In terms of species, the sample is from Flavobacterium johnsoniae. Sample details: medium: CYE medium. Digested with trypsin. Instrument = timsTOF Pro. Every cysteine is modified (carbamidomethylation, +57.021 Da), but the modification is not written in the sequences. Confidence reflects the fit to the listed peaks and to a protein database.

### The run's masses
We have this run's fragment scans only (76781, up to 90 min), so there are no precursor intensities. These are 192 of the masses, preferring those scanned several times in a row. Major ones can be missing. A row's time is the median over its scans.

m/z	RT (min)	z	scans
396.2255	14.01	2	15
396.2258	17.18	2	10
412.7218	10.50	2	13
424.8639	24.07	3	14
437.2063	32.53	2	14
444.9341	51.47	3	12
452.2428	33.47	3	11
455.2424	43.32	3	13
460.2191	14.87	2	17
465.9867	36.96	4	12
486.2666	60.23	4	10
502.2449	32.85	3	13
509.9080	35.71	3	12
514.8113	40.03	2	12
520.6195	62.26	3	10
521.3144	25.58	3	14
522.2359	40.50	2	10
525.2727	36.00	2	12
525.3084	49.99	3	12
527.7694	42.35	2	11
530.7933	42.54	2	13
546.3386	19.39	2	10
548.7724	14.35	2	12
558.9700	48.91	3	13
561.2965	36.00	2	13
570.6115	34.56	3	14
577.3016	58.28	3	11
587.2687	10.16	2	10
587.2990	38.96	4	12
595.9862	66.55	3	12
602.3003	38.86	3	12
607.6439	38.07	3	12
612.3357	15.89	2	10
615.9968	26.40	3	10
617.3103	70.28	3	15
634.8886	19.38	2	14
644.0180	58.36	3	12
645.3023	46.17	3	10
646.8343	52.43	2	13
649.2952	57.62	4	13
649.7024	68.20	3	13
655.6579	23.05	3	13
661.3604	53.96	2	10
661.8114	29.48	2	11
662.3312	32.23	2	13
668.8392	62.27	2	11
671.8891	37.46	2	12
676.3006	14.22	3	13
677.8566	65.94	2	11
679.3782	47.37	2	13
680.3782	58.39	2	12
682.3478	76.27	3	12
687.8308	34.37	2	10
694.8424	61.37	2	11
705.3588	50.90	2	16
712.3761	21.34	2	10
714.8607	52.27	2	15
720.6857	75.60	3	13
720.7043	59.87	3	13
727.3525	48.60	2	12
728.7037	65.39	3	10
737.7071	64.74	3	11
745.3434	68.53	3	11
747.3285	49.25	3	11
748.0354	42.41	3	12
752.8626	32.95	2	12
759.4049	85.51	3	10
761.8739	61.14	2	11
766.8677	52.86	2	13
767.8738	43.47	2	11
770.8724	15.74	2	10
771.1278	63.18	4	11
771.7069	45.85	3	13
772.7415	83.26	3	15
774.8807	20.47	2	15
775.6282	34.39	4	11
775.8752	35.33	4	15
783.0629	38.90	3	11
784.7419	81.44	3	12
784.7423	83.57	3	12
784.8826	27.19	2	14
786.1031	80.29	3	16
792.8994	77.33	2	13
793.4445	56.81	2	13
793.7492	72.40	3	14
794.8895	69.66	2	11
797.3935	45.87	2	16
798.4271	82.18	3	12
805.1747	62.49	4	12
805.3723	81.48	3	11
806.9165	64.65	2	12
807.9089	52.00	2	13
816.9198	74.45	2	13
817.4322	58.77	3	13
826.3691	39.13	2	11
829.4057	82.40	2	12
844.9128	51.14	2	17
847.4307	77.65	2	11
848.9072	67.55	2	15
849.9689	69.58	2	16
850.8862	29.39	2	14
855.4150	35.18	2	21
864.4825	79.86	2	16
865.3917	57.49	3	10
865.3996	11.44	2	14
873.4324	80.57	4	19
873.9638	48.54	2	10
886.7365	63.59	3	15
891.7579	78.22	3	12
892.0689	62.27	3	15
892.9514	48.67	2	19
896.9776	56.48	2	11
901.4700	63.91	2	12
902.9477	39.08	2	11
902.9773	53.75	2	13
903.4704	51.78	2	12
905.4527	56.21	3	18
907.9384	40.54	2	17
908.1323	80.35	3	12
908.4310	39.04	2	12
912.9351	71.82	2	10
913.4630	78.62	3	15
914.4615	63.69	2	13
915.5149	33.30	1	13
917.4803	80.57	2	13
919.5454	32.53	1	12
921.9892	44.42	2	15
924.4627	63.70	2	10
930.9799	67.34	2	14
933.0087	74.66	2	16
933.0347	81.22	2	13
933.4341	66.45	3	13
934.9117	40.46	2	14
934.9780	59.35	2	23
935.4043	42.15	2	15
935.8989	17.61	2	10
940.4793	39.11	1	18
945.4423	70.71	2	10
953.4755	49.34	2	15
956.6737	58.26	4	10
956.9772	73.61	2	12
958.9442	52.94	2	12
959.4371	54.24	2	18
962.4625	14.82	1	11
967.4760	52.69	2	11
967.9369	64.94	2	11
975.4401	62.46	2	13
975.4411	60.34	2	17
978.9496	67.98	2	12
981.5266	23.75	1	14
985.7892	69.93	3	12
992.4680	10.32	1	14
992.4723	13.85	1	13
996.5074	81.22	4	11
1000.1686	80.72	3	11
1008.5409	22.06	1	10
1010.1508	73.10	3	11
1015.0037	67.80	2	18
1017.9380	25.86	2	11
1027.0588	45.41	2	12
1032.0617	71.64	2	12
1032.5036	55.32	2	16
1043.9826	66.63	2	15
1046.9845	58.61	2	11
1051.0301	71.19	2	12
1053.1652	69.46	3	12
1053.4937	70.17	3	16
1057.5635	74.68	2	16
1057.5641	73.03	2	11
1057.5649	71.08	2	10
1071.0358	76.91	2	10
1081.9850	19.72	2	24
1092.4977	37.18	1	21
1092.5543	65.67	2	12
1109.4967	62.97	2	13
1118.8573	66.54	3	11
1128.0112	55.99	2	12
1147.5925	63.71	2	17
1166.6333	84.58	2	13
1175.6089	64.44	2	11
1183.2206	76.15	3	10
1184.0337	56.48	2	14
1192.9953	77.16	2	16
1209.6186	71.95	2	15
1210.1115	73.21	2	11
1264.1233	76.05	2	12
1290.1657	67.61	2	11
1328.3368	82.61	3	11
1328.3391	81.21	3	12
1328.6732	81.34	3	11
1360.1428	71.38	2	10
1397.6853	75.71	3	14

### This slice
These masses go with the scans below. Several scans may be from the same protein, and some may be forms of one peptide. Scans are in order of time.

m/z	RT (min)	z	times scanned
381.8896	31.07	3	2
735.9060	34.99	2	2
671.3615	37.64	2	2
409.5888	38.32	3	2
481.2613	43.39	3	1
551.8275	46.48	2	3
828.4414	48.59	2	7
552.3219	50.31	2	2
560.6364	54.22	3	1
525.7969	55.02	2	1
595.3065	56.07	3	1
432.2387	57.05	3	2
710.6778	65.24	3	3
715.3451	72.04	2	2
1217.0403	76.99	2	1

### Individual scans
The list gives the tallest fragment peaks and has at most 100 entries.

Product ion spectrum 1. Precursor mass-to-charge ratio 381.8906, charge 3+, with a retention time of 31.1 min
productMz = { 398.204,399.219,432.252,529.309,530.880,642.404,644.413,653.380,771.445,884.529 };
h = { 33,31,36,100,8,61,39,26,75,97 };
Annotation: y(3) +KER at 432.252 | y(4) +P at 529.309 | y(5) +I at 642.404 | y(6) +E at 771.445 | y(7) +L at 884.529
Rank 1: MKLEIPKER
Confidence: 0.99
From: UvrABC system protein A (SAMN05444388_11426, A0A1M5UK94)

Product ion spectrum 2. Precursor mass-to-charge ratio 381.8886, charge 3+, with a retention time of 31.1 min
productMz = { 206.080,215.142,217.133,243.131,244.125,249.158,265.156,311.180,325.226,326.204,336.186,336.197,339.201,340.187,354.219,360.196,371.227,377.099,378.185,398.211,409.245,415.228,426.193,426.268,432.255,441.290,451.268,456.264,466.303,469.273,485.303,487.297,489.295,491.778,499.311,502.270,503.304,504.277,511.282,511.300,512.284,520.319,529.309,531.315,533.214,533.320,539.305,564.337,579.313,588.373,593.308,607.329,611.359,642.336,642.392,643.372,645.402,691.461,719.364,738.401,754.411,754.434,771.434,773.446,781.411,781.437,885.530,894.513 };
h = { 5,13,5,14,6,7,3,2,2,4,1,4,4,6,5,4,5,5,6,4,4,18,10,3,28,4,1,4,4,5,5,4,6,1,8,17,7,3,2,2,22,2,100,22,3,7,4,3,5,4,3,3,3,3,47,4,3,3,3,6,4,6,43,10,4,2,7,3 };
The same precursor as scan 1 and at about the same time. Shared peaks include scan 1's y(3), y(4), y(5) and y(6).
Annotation: y(3) +KER at 432.255 | y(4) +P at 529.309 | y(4) 2+ at 265.156 | y(5) +I at 642.392 | y(6) +E at 771.434 | b(4) at 502.270 | y(3)-NH3 at 415.228 | y(4)-H2O at 511.300 | y(4)-NH3 at 512.284 | y(6)-NH3 at 754.411 | EIP internal at 340.187 | KLE internal at 371.227
Rank 1: MKLEIPKER
Confidence: 0.98
From: UvrABC system protein A (SAMN05444388_11426, A0A1M5UK94)

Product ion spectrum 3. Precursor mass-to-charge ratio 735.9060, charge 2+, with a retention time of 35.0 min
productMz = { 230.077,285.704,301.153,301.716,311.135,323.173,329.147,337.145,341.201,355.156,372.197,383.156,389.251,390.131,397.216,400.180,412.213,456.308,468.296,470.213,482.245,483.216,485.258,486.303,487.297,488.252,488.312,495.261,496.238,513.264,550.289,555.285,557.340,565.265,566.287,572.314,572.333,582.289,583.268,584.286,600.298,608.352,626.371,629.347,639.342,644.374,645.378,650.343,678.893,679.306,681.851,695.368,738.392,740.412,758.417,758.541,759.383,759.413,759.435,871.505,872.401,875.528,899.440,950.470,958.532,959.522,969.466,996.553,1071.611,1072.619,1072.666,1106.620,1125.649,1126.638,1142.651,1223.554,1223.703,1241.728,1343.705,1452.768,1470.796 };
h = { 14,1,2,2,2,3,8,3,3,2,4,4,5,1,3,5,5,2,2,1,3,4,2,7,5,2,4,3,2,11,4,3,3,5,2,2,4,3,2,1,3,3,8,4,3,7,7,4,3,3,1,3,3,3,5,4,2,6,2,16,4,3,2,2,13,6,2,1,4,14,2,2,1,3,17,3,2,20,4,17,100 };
Annotation: y(3) +NKK at 389.251 | y(4) +P at 486.303 | y(5) +A at 557.340 | y(6) +S at 644.374 | y(7) +N at 758.417 | y(8) +L at 871.505 | y(9) +S at 958.532 | y(10) +L at 1071.611 | y(11) +A at 1142.651 | y(12) +V at 1241.728 | b(2) +NN[+0.9840] at 230.077 | b(3) +V at 329.147 | b(4) +A at 400.180 | b(5) +L at 513.264 | b(6) +S at 600.298 | y(4)-H2O at 468.296 | y(6)-H2O at 626.371 | y(7)-H2O at 740.412 | y(12)-H2O at 1223.703 | b(3)-H2O at 311.135 | b(4)-NH3 at 383.156 | b(5)-H2O at 495.261 | b(5)-NH3 at 496.238 | b(6)-H2O at 582.289 | b(6)-NH3 at 583.268 | b(7)-H2O at 695.368 | a(3) at 301.153 | parent at 1470.796
Rank 1: NN[+0.9840]VALSLNSAPNKK
Confidence: 0.85
Other possibilities: something unlisted (0.15)
From: TonB-linked outer membrane protein, SusC/RagA family (SAMN05444388_12128, A0A1M5VZ16)

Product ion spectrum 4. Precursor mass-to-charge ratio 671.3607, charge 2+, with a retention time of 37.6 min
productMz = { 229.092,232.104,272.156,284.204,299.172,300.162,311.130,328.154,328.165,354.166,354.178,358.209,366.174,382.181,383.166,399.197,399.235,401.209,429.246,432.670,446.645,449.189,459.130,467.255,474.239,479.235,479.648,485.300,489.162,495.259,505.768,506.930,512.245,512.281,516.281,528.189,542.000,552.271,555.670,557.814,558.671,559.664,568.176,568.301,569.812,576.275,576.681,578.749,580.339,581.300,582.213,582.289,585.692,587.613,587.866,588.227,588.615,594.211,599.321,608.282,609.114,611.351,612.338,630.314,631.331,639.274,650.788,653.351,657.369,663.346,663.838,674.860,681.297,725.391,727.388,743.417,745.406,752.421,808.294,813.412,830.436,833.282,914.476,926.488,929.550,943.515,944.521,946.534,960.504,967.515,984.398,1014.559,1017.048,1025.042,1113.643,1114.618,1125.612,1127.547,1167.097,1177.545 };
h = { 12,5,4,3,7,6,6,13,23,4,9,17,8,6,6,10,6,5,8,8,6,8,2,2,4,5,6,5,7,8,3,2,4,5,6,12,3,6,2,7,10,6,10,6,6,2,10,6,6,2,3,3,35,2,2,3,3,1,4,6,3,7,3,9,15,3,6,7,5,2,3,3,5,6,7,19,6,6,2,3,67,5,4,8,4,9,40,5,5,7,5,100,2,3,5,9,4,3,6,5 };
Annotation: y(3) +PNK at 358.209 | y(4) +A at 429.246 | y(5) +S at 516.281 | y(6) +N at 630.314 | y(7) +L at 743.417 | y(8) +S at 830.436 | y(9) +L at 943.515 | y(10) +A at 1014.559 | y(11) +V at 1113.643 | b(2) +NN at 229.092 | b(3) +V at 328.165 | b(4) +A at 399.197 | b(5) +L at 512.281 | b(6) +S at 599.321 | y(7)-H2O at 725.391 | y(8)-NH3 at 813.412 | y(9)-NH3 at 926.488 | b(3)-NH3 at 311.130 | b(5)-NH3 at 495.259 | b(6)-H2O at 581.300 | b(6)-NH3 at 582.289 | a(3) at 300.162
Rank 1: NNVALSLNSAPNK
Confidence: 0.99
From: TonB-linked outer membrane protein, SusC/RagA family (SAMN05444388_12128, A0A1M5VZ16)

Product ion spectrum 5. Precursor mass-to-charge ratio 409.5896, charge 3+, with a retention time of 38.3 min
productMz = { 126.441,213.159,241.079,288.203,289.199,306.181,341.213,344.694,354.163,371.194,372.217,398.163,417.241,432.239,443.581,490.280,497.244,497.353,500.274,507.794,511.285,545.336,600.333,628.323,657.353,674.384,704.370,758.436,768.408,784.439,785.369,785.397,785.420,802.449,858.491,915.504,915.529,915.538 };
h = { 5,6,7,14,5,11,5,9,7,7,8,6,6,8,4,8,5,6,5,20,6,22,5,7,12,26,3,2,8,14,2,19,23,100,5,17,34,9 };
Annotation: y(2) +IR at 288.203 | y(3) +E at 417.241 | y(4) +K at 545.336 | y(5) +E at 674.384 | y(6) +Q at 802.449 | y(7) +L at 915.529 | y(8) 2+ +V at 507.794 | b(2) +LV at 213.159 | y(5)-NH3 at 657.353 | y(6)-H2O at 784.439 | y(6)-NH3 at 785.420 | LQE internal at 371.194 | EKEI internal at 500.274
Rank 1: LVVLQEKEIR
Confidence: 0.99
From: TonB-linked outer membrane protein, SusC/RagA family (SAMN05444388_12128, A0A1M5VZ16)

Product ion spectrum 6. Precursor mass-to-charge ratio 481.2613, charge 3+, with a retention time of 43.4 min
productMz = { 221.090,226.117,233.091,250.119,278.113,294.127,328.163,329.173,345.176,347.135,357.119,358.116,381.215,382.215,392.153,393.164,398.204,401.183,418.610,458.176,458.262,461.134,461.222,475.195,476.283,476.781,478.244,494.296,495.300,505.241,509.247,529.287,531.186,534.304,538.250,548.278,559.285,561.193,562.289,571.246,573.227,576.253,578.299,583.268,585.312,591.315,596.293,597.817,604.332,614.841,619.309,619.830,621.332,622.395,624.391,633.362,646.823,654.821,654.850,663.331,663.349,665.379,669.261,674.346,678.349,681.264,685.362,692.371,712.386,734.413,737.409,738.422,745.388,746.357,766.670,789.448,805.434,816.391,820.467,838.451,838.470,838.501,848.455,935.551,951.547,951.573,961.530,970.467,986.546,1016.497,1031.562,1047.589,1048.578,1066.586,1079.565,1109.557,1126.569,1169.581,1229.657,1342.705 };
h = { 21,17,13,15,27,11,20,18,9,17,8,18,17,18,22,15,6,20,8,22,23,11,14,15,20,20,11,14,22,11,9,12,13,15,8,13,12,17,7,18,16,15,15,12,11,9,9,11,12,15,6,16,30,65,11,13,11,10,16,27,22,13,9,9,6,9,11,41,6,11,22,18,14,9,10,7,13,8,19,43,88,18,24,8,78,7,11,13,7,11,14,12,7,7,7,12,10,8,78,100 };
Annotation: y(3) +YAK at 381.215 | y(4) +I at 494.296 | y(5) +K at 622.395 | y(6) +D at 737.409 | y(7) +T at 838.470 | y(8) +I at 951.547 | y(8) 2+ at 476.283 | y(10) 2+ +YN at 614.841 | y(11) +N at 1342.705 | y(7)-H2O at 820.467 | y(9)-H2O at 1047.589 | y(9)-NH3 at 1048.578 | y(11)-NH3 2+ at 663.349 | TDK internal at 345.176 | ITDK internal at 458.262 | NYNI internal at 505.241 | y(8) 2+ isotope at 476.781
Rank 1: VNYNITDKIYAK
Confidence: 0.99
From: TonB-linked outer membrane protein, SusC/RagA family (SAMN05444388_12128, A0A1M5VZ16)

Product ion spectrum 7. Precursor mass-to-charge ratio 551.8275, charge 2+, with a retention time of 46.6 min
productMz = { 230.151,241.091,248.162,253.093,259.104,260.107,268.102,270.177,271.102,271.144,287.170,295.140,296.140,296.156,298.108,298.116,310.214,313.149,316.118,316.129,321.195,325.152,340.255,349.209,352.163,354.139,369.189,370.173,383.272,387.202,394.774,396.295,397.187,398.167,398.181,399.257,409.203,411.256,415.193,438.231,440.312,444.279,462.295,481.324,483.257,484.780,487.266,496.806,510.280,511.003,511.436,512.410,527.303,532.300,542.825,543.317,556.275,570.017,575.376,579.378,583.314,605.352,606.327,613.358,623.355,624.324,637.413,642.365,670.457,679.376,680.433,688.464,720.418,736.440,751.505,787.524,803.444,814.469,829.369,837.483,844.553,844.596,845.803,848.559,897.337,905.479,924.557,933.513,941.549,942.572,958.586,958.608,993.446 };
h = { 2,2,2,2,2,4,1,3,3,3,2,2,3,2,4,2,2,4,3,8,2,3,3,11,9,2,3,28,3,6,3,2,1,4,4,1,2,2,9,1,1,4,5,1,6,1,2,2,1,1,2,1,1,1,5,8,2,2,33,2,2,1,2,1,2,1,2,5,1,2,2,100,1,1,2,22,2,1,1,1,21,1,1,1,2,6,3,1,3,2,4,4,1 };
Annotation: y(2) +TK at 248.162 | y(3) +T at 349.209 | y(4) +I at 462.295 | y(5) +L at 575.376 | y(6) +I at 688.464 | y(7) +V at 787.524 | y(8) +G at 844.553 | y(9) +N at 958.586 | b(3) +GSN at 259.104 | b(4) +G at 316.129 | b(5) +V at 415.193 | y(2)-H2O at 230.151 | y(4)-H2O at 444.279 | y(6)-H2O at 670.457 | b(3)-H2O at 241.091 | b(4)-H2O at 298.116 | b(5)-H2O at 397.187 | b(5)-NH3 at 398.167 | b(7)-H2O at 623.355 | b(7)-NH3 at 624.324 | b(8)-H2O at 736.440 | b(9)-H2O at 837.483 | a(5) at 387.202 | parent-H2O 2+ at 542.825 | parent-NH3 2+ at 543.317
Rank 1: GSNGVILITTK
Confidence: 0.99
From: TonB-linked outer membrane protein, SusC/RagA family (SAMN05444388_12128, A0A1M5VZ16)

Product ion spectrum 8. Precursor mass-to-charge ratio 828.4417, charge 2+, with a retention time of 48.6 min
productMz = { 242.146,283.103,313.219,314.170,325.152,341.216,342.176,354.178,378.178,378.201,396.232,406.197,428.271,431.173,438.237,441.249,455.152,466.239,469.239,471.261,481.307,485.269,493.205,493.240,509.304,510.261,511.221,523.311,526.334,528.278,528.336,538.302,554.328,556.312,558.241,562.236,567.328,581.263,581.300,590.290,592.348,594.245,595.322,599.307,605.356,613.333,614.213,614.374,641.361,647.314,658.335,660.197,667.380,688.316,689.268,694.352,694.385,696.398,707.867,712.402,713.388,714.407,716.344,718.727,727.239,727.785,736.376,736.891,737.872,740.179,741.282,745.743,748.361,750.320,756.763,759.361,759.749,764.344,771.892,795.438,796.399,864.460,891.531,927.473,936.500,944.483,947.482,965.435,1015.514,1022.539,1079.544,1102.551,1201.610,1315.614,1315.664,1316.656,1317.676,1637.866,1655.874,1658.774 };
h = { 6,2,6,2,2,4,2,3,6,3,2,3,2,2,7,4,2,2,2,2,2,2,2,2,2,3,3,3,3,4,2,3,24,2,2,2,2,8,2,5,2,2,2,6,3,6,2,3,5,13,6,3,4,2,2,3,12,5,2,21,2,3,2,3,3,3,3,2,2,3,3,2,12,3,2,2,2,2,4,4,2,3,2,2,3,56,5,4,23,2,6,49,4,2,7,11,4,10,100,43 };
Annotation: y(4) at 406.197 | y(5) +S at 493.240 | y(6) +P at 590.290 | y(7) +G at 647.314 | y(8) +T at 748.361 | y(10) +PV at 944.483 | y(11) +A at 1015.514 | y(12) +S at 1102.551 | y(13) +V at 1201.610 | y(14) +N at 1315.664 | y(14) 2+ at 658.335 | y(15) 2+ +V at 707.867 | y(16) 2+ +G at 736.376 | y(17) 2+ +A at 771.892 | b(3) +IAG at 242.146 | b(4) +V at 341.216 | b(6) +NV at 554.328 | b(7) +S at 641.361 | b(8) +A at 712.402 | b(5)-NH3 at 438.237 | b(8)-H2O at 694.385 | a(6) at 526.334 | parent at 1655.874 | AGVN internal at 342.176
Rank 1: IAGVNVSAPVTGPSGSSR
Confidence: 0.99
From: TonB-linked outer membrane protein, SusC/RagA family (SAMN05444388_12128, A0A1M5VZ16)

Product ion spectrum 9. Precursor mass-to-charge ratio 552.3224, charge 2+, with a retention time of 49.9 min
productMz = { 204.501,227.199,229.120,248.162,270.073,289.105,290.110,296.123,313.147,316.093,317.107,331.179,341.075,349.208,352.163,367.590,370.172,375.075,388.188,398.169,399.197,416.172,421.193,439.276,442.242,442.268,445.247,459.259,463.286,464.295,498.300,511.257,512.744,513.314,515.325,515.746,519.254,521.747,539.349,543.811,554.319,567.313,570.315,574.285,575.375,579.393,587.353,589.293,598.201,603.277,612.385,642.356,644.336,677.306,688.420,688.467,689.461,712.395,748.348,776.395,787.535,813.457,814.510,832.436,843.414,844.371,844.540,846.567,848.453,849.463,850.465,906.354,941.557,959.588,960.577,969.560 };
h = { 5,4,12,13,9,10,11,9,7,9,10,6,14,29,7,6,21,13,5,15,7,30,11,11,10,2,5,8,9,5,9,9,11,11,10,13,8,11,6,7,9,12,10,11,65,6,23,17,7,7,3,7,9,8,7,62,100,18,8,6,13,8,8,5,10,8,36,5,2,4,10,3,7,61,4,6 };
Relative to scan 7, this peptide measures about 0.99 Da heavier. Recurring here: that scan's y(2), y(3), y(5), y(6), y(7) and y(8). Moved by the same mass: that scan's b(5) to 416.172, y(9) to 959.588.
Annotation: y(2) +TK at 248.162 | y(3) +T at 349.208 | y(5) +LI at 575.375 | y(6) +I at 688.467 | y(7) +V at 787.535 | y(8) +G at 844.540 | y(9) +N[+0.9840] at 959.588 | b(4) at 317.107 | b(5) +V at 416.172 | b(7) +IL at 642.356 | y(9)-H2O at 941.557 | b(5)-H2O at 398.169 | b(6)-H2O at 511.257 | parent-NH3 2+ at 543.811
Rank 1: GSN[+0.9840]GVILITTK
Confidence: 0.98
From: TonB-linked outer membrane protein, SusC/RagA family (SAMN05444388_12128, A0A1M5VZ16)

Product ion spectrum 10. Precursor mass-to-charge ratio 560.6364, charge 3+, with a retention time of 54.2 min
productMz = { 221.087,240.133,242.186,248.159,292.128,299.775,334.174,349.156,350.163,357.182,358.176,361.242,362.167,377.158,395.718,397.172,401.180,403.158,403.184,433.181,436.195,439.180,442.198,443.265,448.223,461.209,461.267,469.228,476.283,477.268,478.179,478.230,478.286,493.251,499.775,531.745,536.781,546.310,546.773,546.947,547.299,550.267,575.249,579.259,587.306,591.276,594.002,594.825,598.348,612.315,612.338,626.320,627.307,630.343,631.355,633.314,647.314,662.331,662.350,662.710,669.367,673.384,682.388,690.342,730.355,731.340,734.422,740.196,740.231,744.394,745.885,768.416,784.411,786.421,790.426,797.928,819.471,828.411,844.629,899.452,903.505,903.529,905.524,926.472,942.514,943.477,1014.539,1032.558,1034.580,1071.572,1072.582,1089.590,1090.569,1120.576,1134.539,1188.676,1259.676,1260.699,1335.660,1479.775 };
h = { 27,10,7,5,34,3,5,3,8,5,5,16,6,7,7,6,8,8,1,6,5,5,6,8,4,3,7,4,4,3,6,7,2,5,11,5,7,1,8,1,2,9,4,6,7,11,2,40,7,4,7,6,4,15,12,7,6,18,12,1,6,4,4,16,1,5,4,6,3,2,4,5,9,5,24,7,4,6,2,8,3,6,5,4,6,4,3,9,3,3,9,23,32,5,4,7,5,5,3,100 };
Annotation: y(2) +TK at 248.159 | y(3) +L at 361.242 | y(6) +GED at 662.331 | y(7) +K at 790.426 | y(7) 2+ at 395.718 | y(8) +I at 903.505 | y(9) +E at 1032.558 | y(11) 2+ +VG at 594.825 | y(12) +A at 1259.676 | y(12) 2+ at 630.343 | y(14) +GY at 1479.775 | y(5)-H2O at 587.306 | y(9)-H2O at 1014.539 | y(10)-H2O at 1071.572 | y(10)-NH3 2+ at 536.781 | b(3)-H2O at 240.133 | GYA internal at 292.128 | LGY internal at 334.174
Rank 1: SLGYAVGEIKGEDLTK
Confidence: 0.50
Other possibilities: SLGYAVGELKGEDLTK (0.50)
I/L variants: identical fragment masses.
From: TonB-linked outer membrane protein, SusC/RagA family (SAMN05444388_12128, A0A1M5VZ16)

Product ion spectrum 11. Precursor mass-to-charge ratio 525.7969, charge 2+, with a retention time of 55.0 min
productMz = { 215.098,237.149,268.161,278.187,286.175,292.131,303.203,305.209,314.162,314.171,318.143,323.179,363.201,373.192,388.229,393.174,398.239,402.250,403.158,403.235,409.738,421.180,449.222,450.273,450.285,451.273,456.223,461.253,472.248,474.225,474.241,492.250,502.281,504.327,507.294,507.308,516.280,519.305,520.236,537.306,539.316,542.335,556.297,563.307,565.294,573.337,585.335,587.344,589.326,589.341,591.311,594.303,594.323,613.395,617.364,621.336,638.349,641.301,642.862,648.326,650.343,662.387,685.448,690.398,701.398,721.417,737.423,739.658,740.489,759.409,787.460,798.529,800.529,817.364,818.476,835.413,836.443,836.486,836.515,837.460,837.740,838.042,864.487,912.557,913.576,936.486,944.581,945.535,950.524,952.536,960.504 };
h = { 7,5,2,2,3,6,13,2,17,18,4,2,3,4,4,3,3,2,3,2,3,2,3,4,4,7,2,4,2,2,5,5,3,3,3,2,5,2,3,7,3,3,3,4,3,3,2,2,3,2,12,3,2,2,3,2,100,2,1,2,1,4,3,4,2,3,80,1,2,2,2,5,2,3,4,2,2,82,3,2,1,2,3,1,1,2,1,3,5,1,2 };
Annotation: y(3) +GVK at 303.203 | y(4) +F at 450.273 | y(5) +S at 537.306 | y(6) +T at 638.349 | y(7) +V at 737.423 | y(8) +V at 836.486 | b(2) +DV at 215.098 | b(3) +V at 314.171 | y(6)-NH3 at 621.336 | y(8)-H2O at 818.476 | y(8)-H2O 2+ at 409.738 | a(3) at 286.175 | SFG internal at 292.131 | TSFG internal at 393.174
Rank 1: DVVVTSFGVK
Confidence: 0.99
From: TonB-linked outer membrane protein, SusC/RagA family (SAMN05444388_12128, A0A1M5VZ16)

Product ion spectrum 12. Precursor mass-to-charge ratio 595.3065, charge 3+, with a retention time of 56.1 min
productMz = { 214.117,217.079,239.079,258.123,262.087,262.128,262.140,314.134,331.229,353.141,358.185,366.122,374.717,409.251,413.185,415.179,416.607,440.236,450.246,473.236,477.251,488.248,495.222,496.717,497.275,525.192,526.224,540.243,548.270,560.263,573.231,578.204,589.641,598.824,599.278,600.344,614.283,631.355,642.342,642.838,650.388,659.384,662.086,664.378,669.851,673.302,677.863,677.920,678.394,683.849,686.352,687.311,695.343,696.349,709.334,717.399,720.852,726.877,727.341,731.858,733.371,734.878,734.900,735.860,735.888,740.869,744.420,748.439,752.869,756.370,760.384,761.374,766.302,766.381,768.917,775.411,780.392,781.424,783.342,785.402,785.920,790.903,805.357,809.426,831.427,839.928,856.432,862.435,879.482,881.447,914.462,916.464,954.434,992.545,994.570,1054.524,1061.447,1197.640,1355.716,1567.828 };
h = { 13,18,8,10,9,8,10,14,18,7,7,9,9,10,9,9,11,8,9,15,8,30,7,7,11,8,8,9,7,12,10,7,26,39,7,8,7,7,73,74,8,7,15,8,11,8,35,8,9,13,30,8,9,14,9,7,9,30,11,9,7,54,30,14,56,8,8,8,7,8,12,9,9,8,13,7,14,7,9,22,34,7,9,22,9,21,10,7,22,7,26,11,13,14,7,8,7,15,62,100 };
Annotation: y(3) +IAK at 331.229 | y(6) +RGD at 659.384 | y(8) +GY at 879.482 | y(8) 2+ at 440.236 | y(9) +L at 992.545 | y(11) 2+ +GF at 598.824 | y(12) 2+ +S at 642.342 | y(13) 2+ +A at 677.863 | y(14) 2+ +N at 734.878 | y(15) +V at 1567.828 | b(2) +SE at 217.079 | b(14) 2+ at 727.341 | y(8)-NH3 at 862.435 | y(15)-H2O 2+ at 775.411 | y(16)-H2O 2+ at 839.928 | y(12) 2+ isotope at 642.838
Rank 1: SEVNASGFLGYRGDIAK
Confidence: 0.99
From: TonB-linked outer membrane protein, SusC/RagA family (SAMN05444388_12128, A0A1M5VZ16)

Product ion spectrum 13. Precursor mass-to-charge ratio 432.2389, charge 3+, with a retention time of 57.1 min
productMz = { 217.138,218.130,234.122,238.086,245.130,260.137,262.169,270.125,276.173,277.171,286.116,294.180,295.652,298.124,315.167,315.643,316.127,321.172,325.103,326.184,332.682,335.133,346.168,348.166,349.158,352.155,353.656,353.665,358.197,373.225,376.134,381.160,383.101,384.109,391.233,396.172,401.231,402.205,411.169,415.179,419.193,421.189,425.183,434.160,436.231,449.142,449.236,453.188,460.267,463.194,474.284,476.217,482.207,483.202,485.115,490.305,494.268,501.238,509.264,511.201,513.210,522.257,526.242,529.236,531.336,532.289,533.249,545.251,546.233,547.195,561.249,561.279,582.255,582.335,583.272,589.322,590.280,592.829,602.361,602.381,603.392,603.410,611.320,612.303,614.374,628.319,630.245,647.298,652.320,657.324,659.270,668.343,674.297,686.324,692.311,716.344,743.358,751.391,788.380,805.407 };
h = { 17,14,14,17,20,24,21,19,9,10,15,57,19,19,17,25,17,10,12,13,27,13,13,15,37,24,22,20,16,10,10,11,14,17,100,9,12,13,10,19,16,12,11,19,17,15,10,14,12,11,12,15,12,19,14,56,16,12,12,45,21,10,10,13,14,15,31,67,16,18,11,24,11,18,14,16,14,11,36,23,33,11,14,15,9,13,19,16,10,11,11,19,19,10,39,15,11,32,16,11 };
Annotation: y(2) +FK at 294.180 | y(3) +P at 391.233 | y(4) +V at 490.305 | y(5) +I at 603.392 | y(10) 2+ at 582.335 | b(5) at 545.251 | b(6) +F at 692.311 | b(7) +I at 805.407 | y(2)-H2O at 276.173 | y(3)-H2O at 373.225 | b(6)-H2O at 674.297 | b(7)-NH3 at 788.380 | GNN internal at 286.116
Rank 1: MKGNNFIVPFK
Confidence: 0.99
From: TonB-linked outer membrane protein, SusC/RagA family (SAMN05444388_12128, A0A1M5VZ16)

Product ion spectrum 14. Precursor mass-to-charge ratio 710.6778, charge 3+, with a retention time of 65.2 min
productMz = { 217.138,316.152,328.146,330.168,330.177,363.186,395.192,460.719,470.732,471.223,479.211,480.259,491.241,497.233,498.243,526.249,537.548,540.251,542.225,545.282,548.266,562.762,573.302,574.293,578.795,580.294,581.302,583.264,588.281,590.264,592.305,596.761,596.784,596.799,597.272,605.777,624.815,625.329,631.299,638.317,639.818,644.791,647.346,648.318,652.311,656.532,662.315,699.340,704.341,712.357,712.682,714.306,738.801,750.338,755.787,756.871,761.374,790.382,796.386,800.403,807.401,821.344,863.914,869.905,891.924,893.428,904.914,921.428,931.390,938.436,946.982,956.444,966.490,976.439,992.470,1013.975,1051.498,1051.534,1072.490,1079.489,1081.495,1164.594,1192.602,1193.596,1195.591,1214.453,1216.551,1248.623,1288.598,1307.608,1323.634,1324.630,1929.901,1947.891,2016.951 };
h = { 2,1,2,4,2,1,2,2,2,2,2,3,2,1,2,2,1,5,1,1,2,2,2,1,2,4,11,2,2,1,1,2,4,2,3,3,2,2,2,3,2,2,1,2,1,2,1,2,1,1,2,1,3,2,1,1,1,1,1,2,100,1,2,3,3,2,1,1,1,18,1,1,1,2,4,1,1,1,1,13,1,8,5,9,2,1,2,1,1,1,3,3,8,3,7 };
Annotation: y(4) at 480.259 | y(5) +T at 581.302 | y(7) +PE at 807.401 | y(8) +M at 938.436 | y(9) +I at 1051.534 | y(16) 2+ at 891.924 | y(17) +F at 1929.901 | y(18) +S at 2016.951 | b(9) at 992.470 | b(10) +S at 1079.489 | b(10) 2+ at 540.251 | b(11) +I at 1192.602 | b(11) 2+ at 596.799 | b(12) +M at 1323.634 | b(12) 2+ at 662.315 | y(7)-NH3 at 790.382 | y(7)-H2O 2+ at 395.192 | y(8)-NH3 at 921.428 | y(8)-H2O 2+ at 460.719 | y(17)-H2O 2+ at 956.444 | b(3)-H2O at 330.177 | b(11)-NH3 2+ at 588.281 | a(11) at 1164.594 | ESI internal at 330.168 | ETTF internal at 479.211 | b(12) isotope at 1324.630
Rank 1: LSFGNTKDESIMPETTFGR
Confidence: 0.99
From: TonB-linked outer membrane protein, SusC/RagA family (SAMN05444388_12128, A0A1M5VZ16)

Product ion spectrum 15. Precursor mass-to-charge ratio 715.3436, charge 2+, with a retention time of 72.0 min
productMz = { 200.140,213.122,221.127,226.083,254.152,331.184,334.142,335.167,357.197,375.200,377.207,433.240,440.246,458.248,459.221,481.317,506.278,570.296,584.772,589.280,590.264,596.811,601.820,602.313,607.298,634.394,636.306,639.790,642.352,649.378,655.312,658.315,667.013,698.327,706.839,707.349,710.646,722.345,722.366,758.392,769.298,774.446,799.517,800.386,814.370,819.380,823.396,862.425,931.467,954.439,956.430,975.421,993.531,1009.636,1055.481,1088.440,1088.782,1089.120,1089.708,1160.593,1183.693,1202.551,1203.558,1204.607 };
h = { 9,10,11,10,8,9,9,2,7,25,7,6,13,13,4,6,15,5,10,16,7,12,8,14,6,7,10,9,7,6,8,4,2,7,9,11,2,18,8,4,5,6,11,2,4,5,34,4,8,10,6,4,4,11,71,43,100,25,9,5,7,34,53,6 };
Annotation: y(4) at 506.278 | y(6) +SE at 722.345 | y(7) +T at 823.396 | y(8) +M at 954.439 | y(9) +T at 1055.481 | y(10) +F at 1202.551 | y(11) 2+ +L at 658.315 | b(3) +NLF at 375.200 | b(5) +TM at 607.298 | b(3)-H2O at 357.197 | b(4)-H2O at 458.248 | b(4)-NH3 at 459.221 | b(5)-H2O at 589.280 | b(5)-NH3 at 590.264 | a(2) at 200.140 | parent-NH3 2+ at 706.839 | TMT internal at 334.142
Rank 1: NLFTMTSESMIR
Confidence: 0.99
From: UvrABC system protein A (SAMN05444388_11426, A0A1M5UK94)

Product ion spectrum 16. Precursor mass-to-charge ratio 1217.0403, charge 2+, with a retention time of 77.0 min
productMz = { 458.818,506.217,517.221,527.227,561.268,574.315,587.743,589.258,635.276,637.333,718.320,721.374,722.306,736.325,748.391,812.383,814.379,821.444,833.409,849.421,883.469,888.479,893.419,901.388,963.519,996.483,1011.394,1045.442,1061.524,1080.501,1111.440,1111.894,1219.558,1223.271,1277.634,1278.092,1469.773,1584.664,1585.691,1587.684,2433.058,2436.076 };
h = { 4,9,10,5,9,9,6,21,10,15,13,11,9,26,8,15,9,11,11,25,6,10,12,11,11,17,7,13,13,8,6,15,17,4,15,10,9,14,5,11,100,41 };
Annotation: y(6) at 722.306 | y(13) at 1584.664 | y(17) 2+ at 1045.442 | b(5) at 589.258 | b(6) +F at 736.325 | b(6)-H2O at 718.320 | a(5) at 561.268 | parent at 2433.058
Rank 1: TIEMNFLPDVYVECETCQGK
Confidence: 0.90
From: UvrABC system protein A (SAMN05444388_11426, A0A1M5UK94)

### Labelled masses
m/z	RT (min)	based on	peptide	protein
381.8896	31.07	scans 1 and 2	MKLEIPKER	UvrABC system protein A (A0A1M5UK94)
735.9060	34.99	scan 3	NN[+0.9840]VALSLNSAPNKK	TonB-linked outer membrane protein, SusC/RagA family (A0A1M5VZ16)
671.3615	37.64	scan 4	NNVALSLNSAPNK	TonB-linked outer membrane protein, SusC/RagA family (A0A1M5VZ16)
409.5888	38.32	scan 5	LVVLQEKEIR	TonB-linked outer membrane protein, SusC/RagA family (A0A1M5VZ16)
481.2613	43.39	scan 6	VNYNITDKIYAK	TonB-linked outer membrane protein, SusC/RagA family (A0A1M5VZ16)
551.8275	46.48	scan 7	GSNGVILITTK	TonB-linked outer membrane protein, SusC/RagA family (A0A1M5VZ16)
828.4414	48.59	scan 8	IAGVNVSAPVTGPSGSSR	TonB-linked outer membrane protein, SusC/RagA family (A0A1M5VZ16)
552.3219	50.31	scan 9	GSN[+0.9840]GVILITTK	TonB-linked outer membrane protein, SusC/RagA family (A0A1M5VZ16)
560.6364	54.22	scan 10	SLGYAVGEIKGEDLTK (I or L uncertain)	TonB-linked outer membrane protein, SusC/RagA family (A0A1M5VZ16)
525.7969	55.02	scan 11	DVVVTSFGVK	TonB-linked outer membrane protein, SusC/RagA family (A0A1M5VZ16)
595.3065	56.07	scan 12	SEVNASGFLGYRGDIAK	TonB-linked outer membrane protein, SusC/RagA family (A0A1M5VZ16)
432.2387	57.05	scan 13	MKGNNFIVPFK	TonB-linked outer membrane protein, SusC/RagA family (A0A1M5VZ16)
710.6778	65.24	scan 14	LSFGNTKDESIMPETTFGR	TonB-linked outer membrane protein, SusC/RagA family (A0A1M5VZ16)
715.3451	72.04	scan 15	NLFTMTSESMIR	UvrABC system protein A (A0A1M5UK94)
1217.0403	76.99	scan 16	TIEMNFLPDVYVECETCQGK	UvrABC system protein A (A0A1M5UK94)

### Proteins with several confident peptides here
- Scans 1, 2, 15 and 16: 3 peptides of UvrABC system protein A (SAMN05444388_11426, A0A1M5UK94). These scans cover residues 600-608, 715-726 and 752-771 of its 943 residues.
- Scans 3, 4, 5, 6, 7, 8, 9, 10, 11, 12, 13 and 14: 11 peptides of TonB-linked outer membrane protein, SusC/RagA family (SAMN05444388_12128, A0A1M5VZ16). These scans cover residues 81-90, 104-113, 118-133, 147-164, 235-245, 358-390, 478-489, 525-541 and 563-573 of its 1030 residues.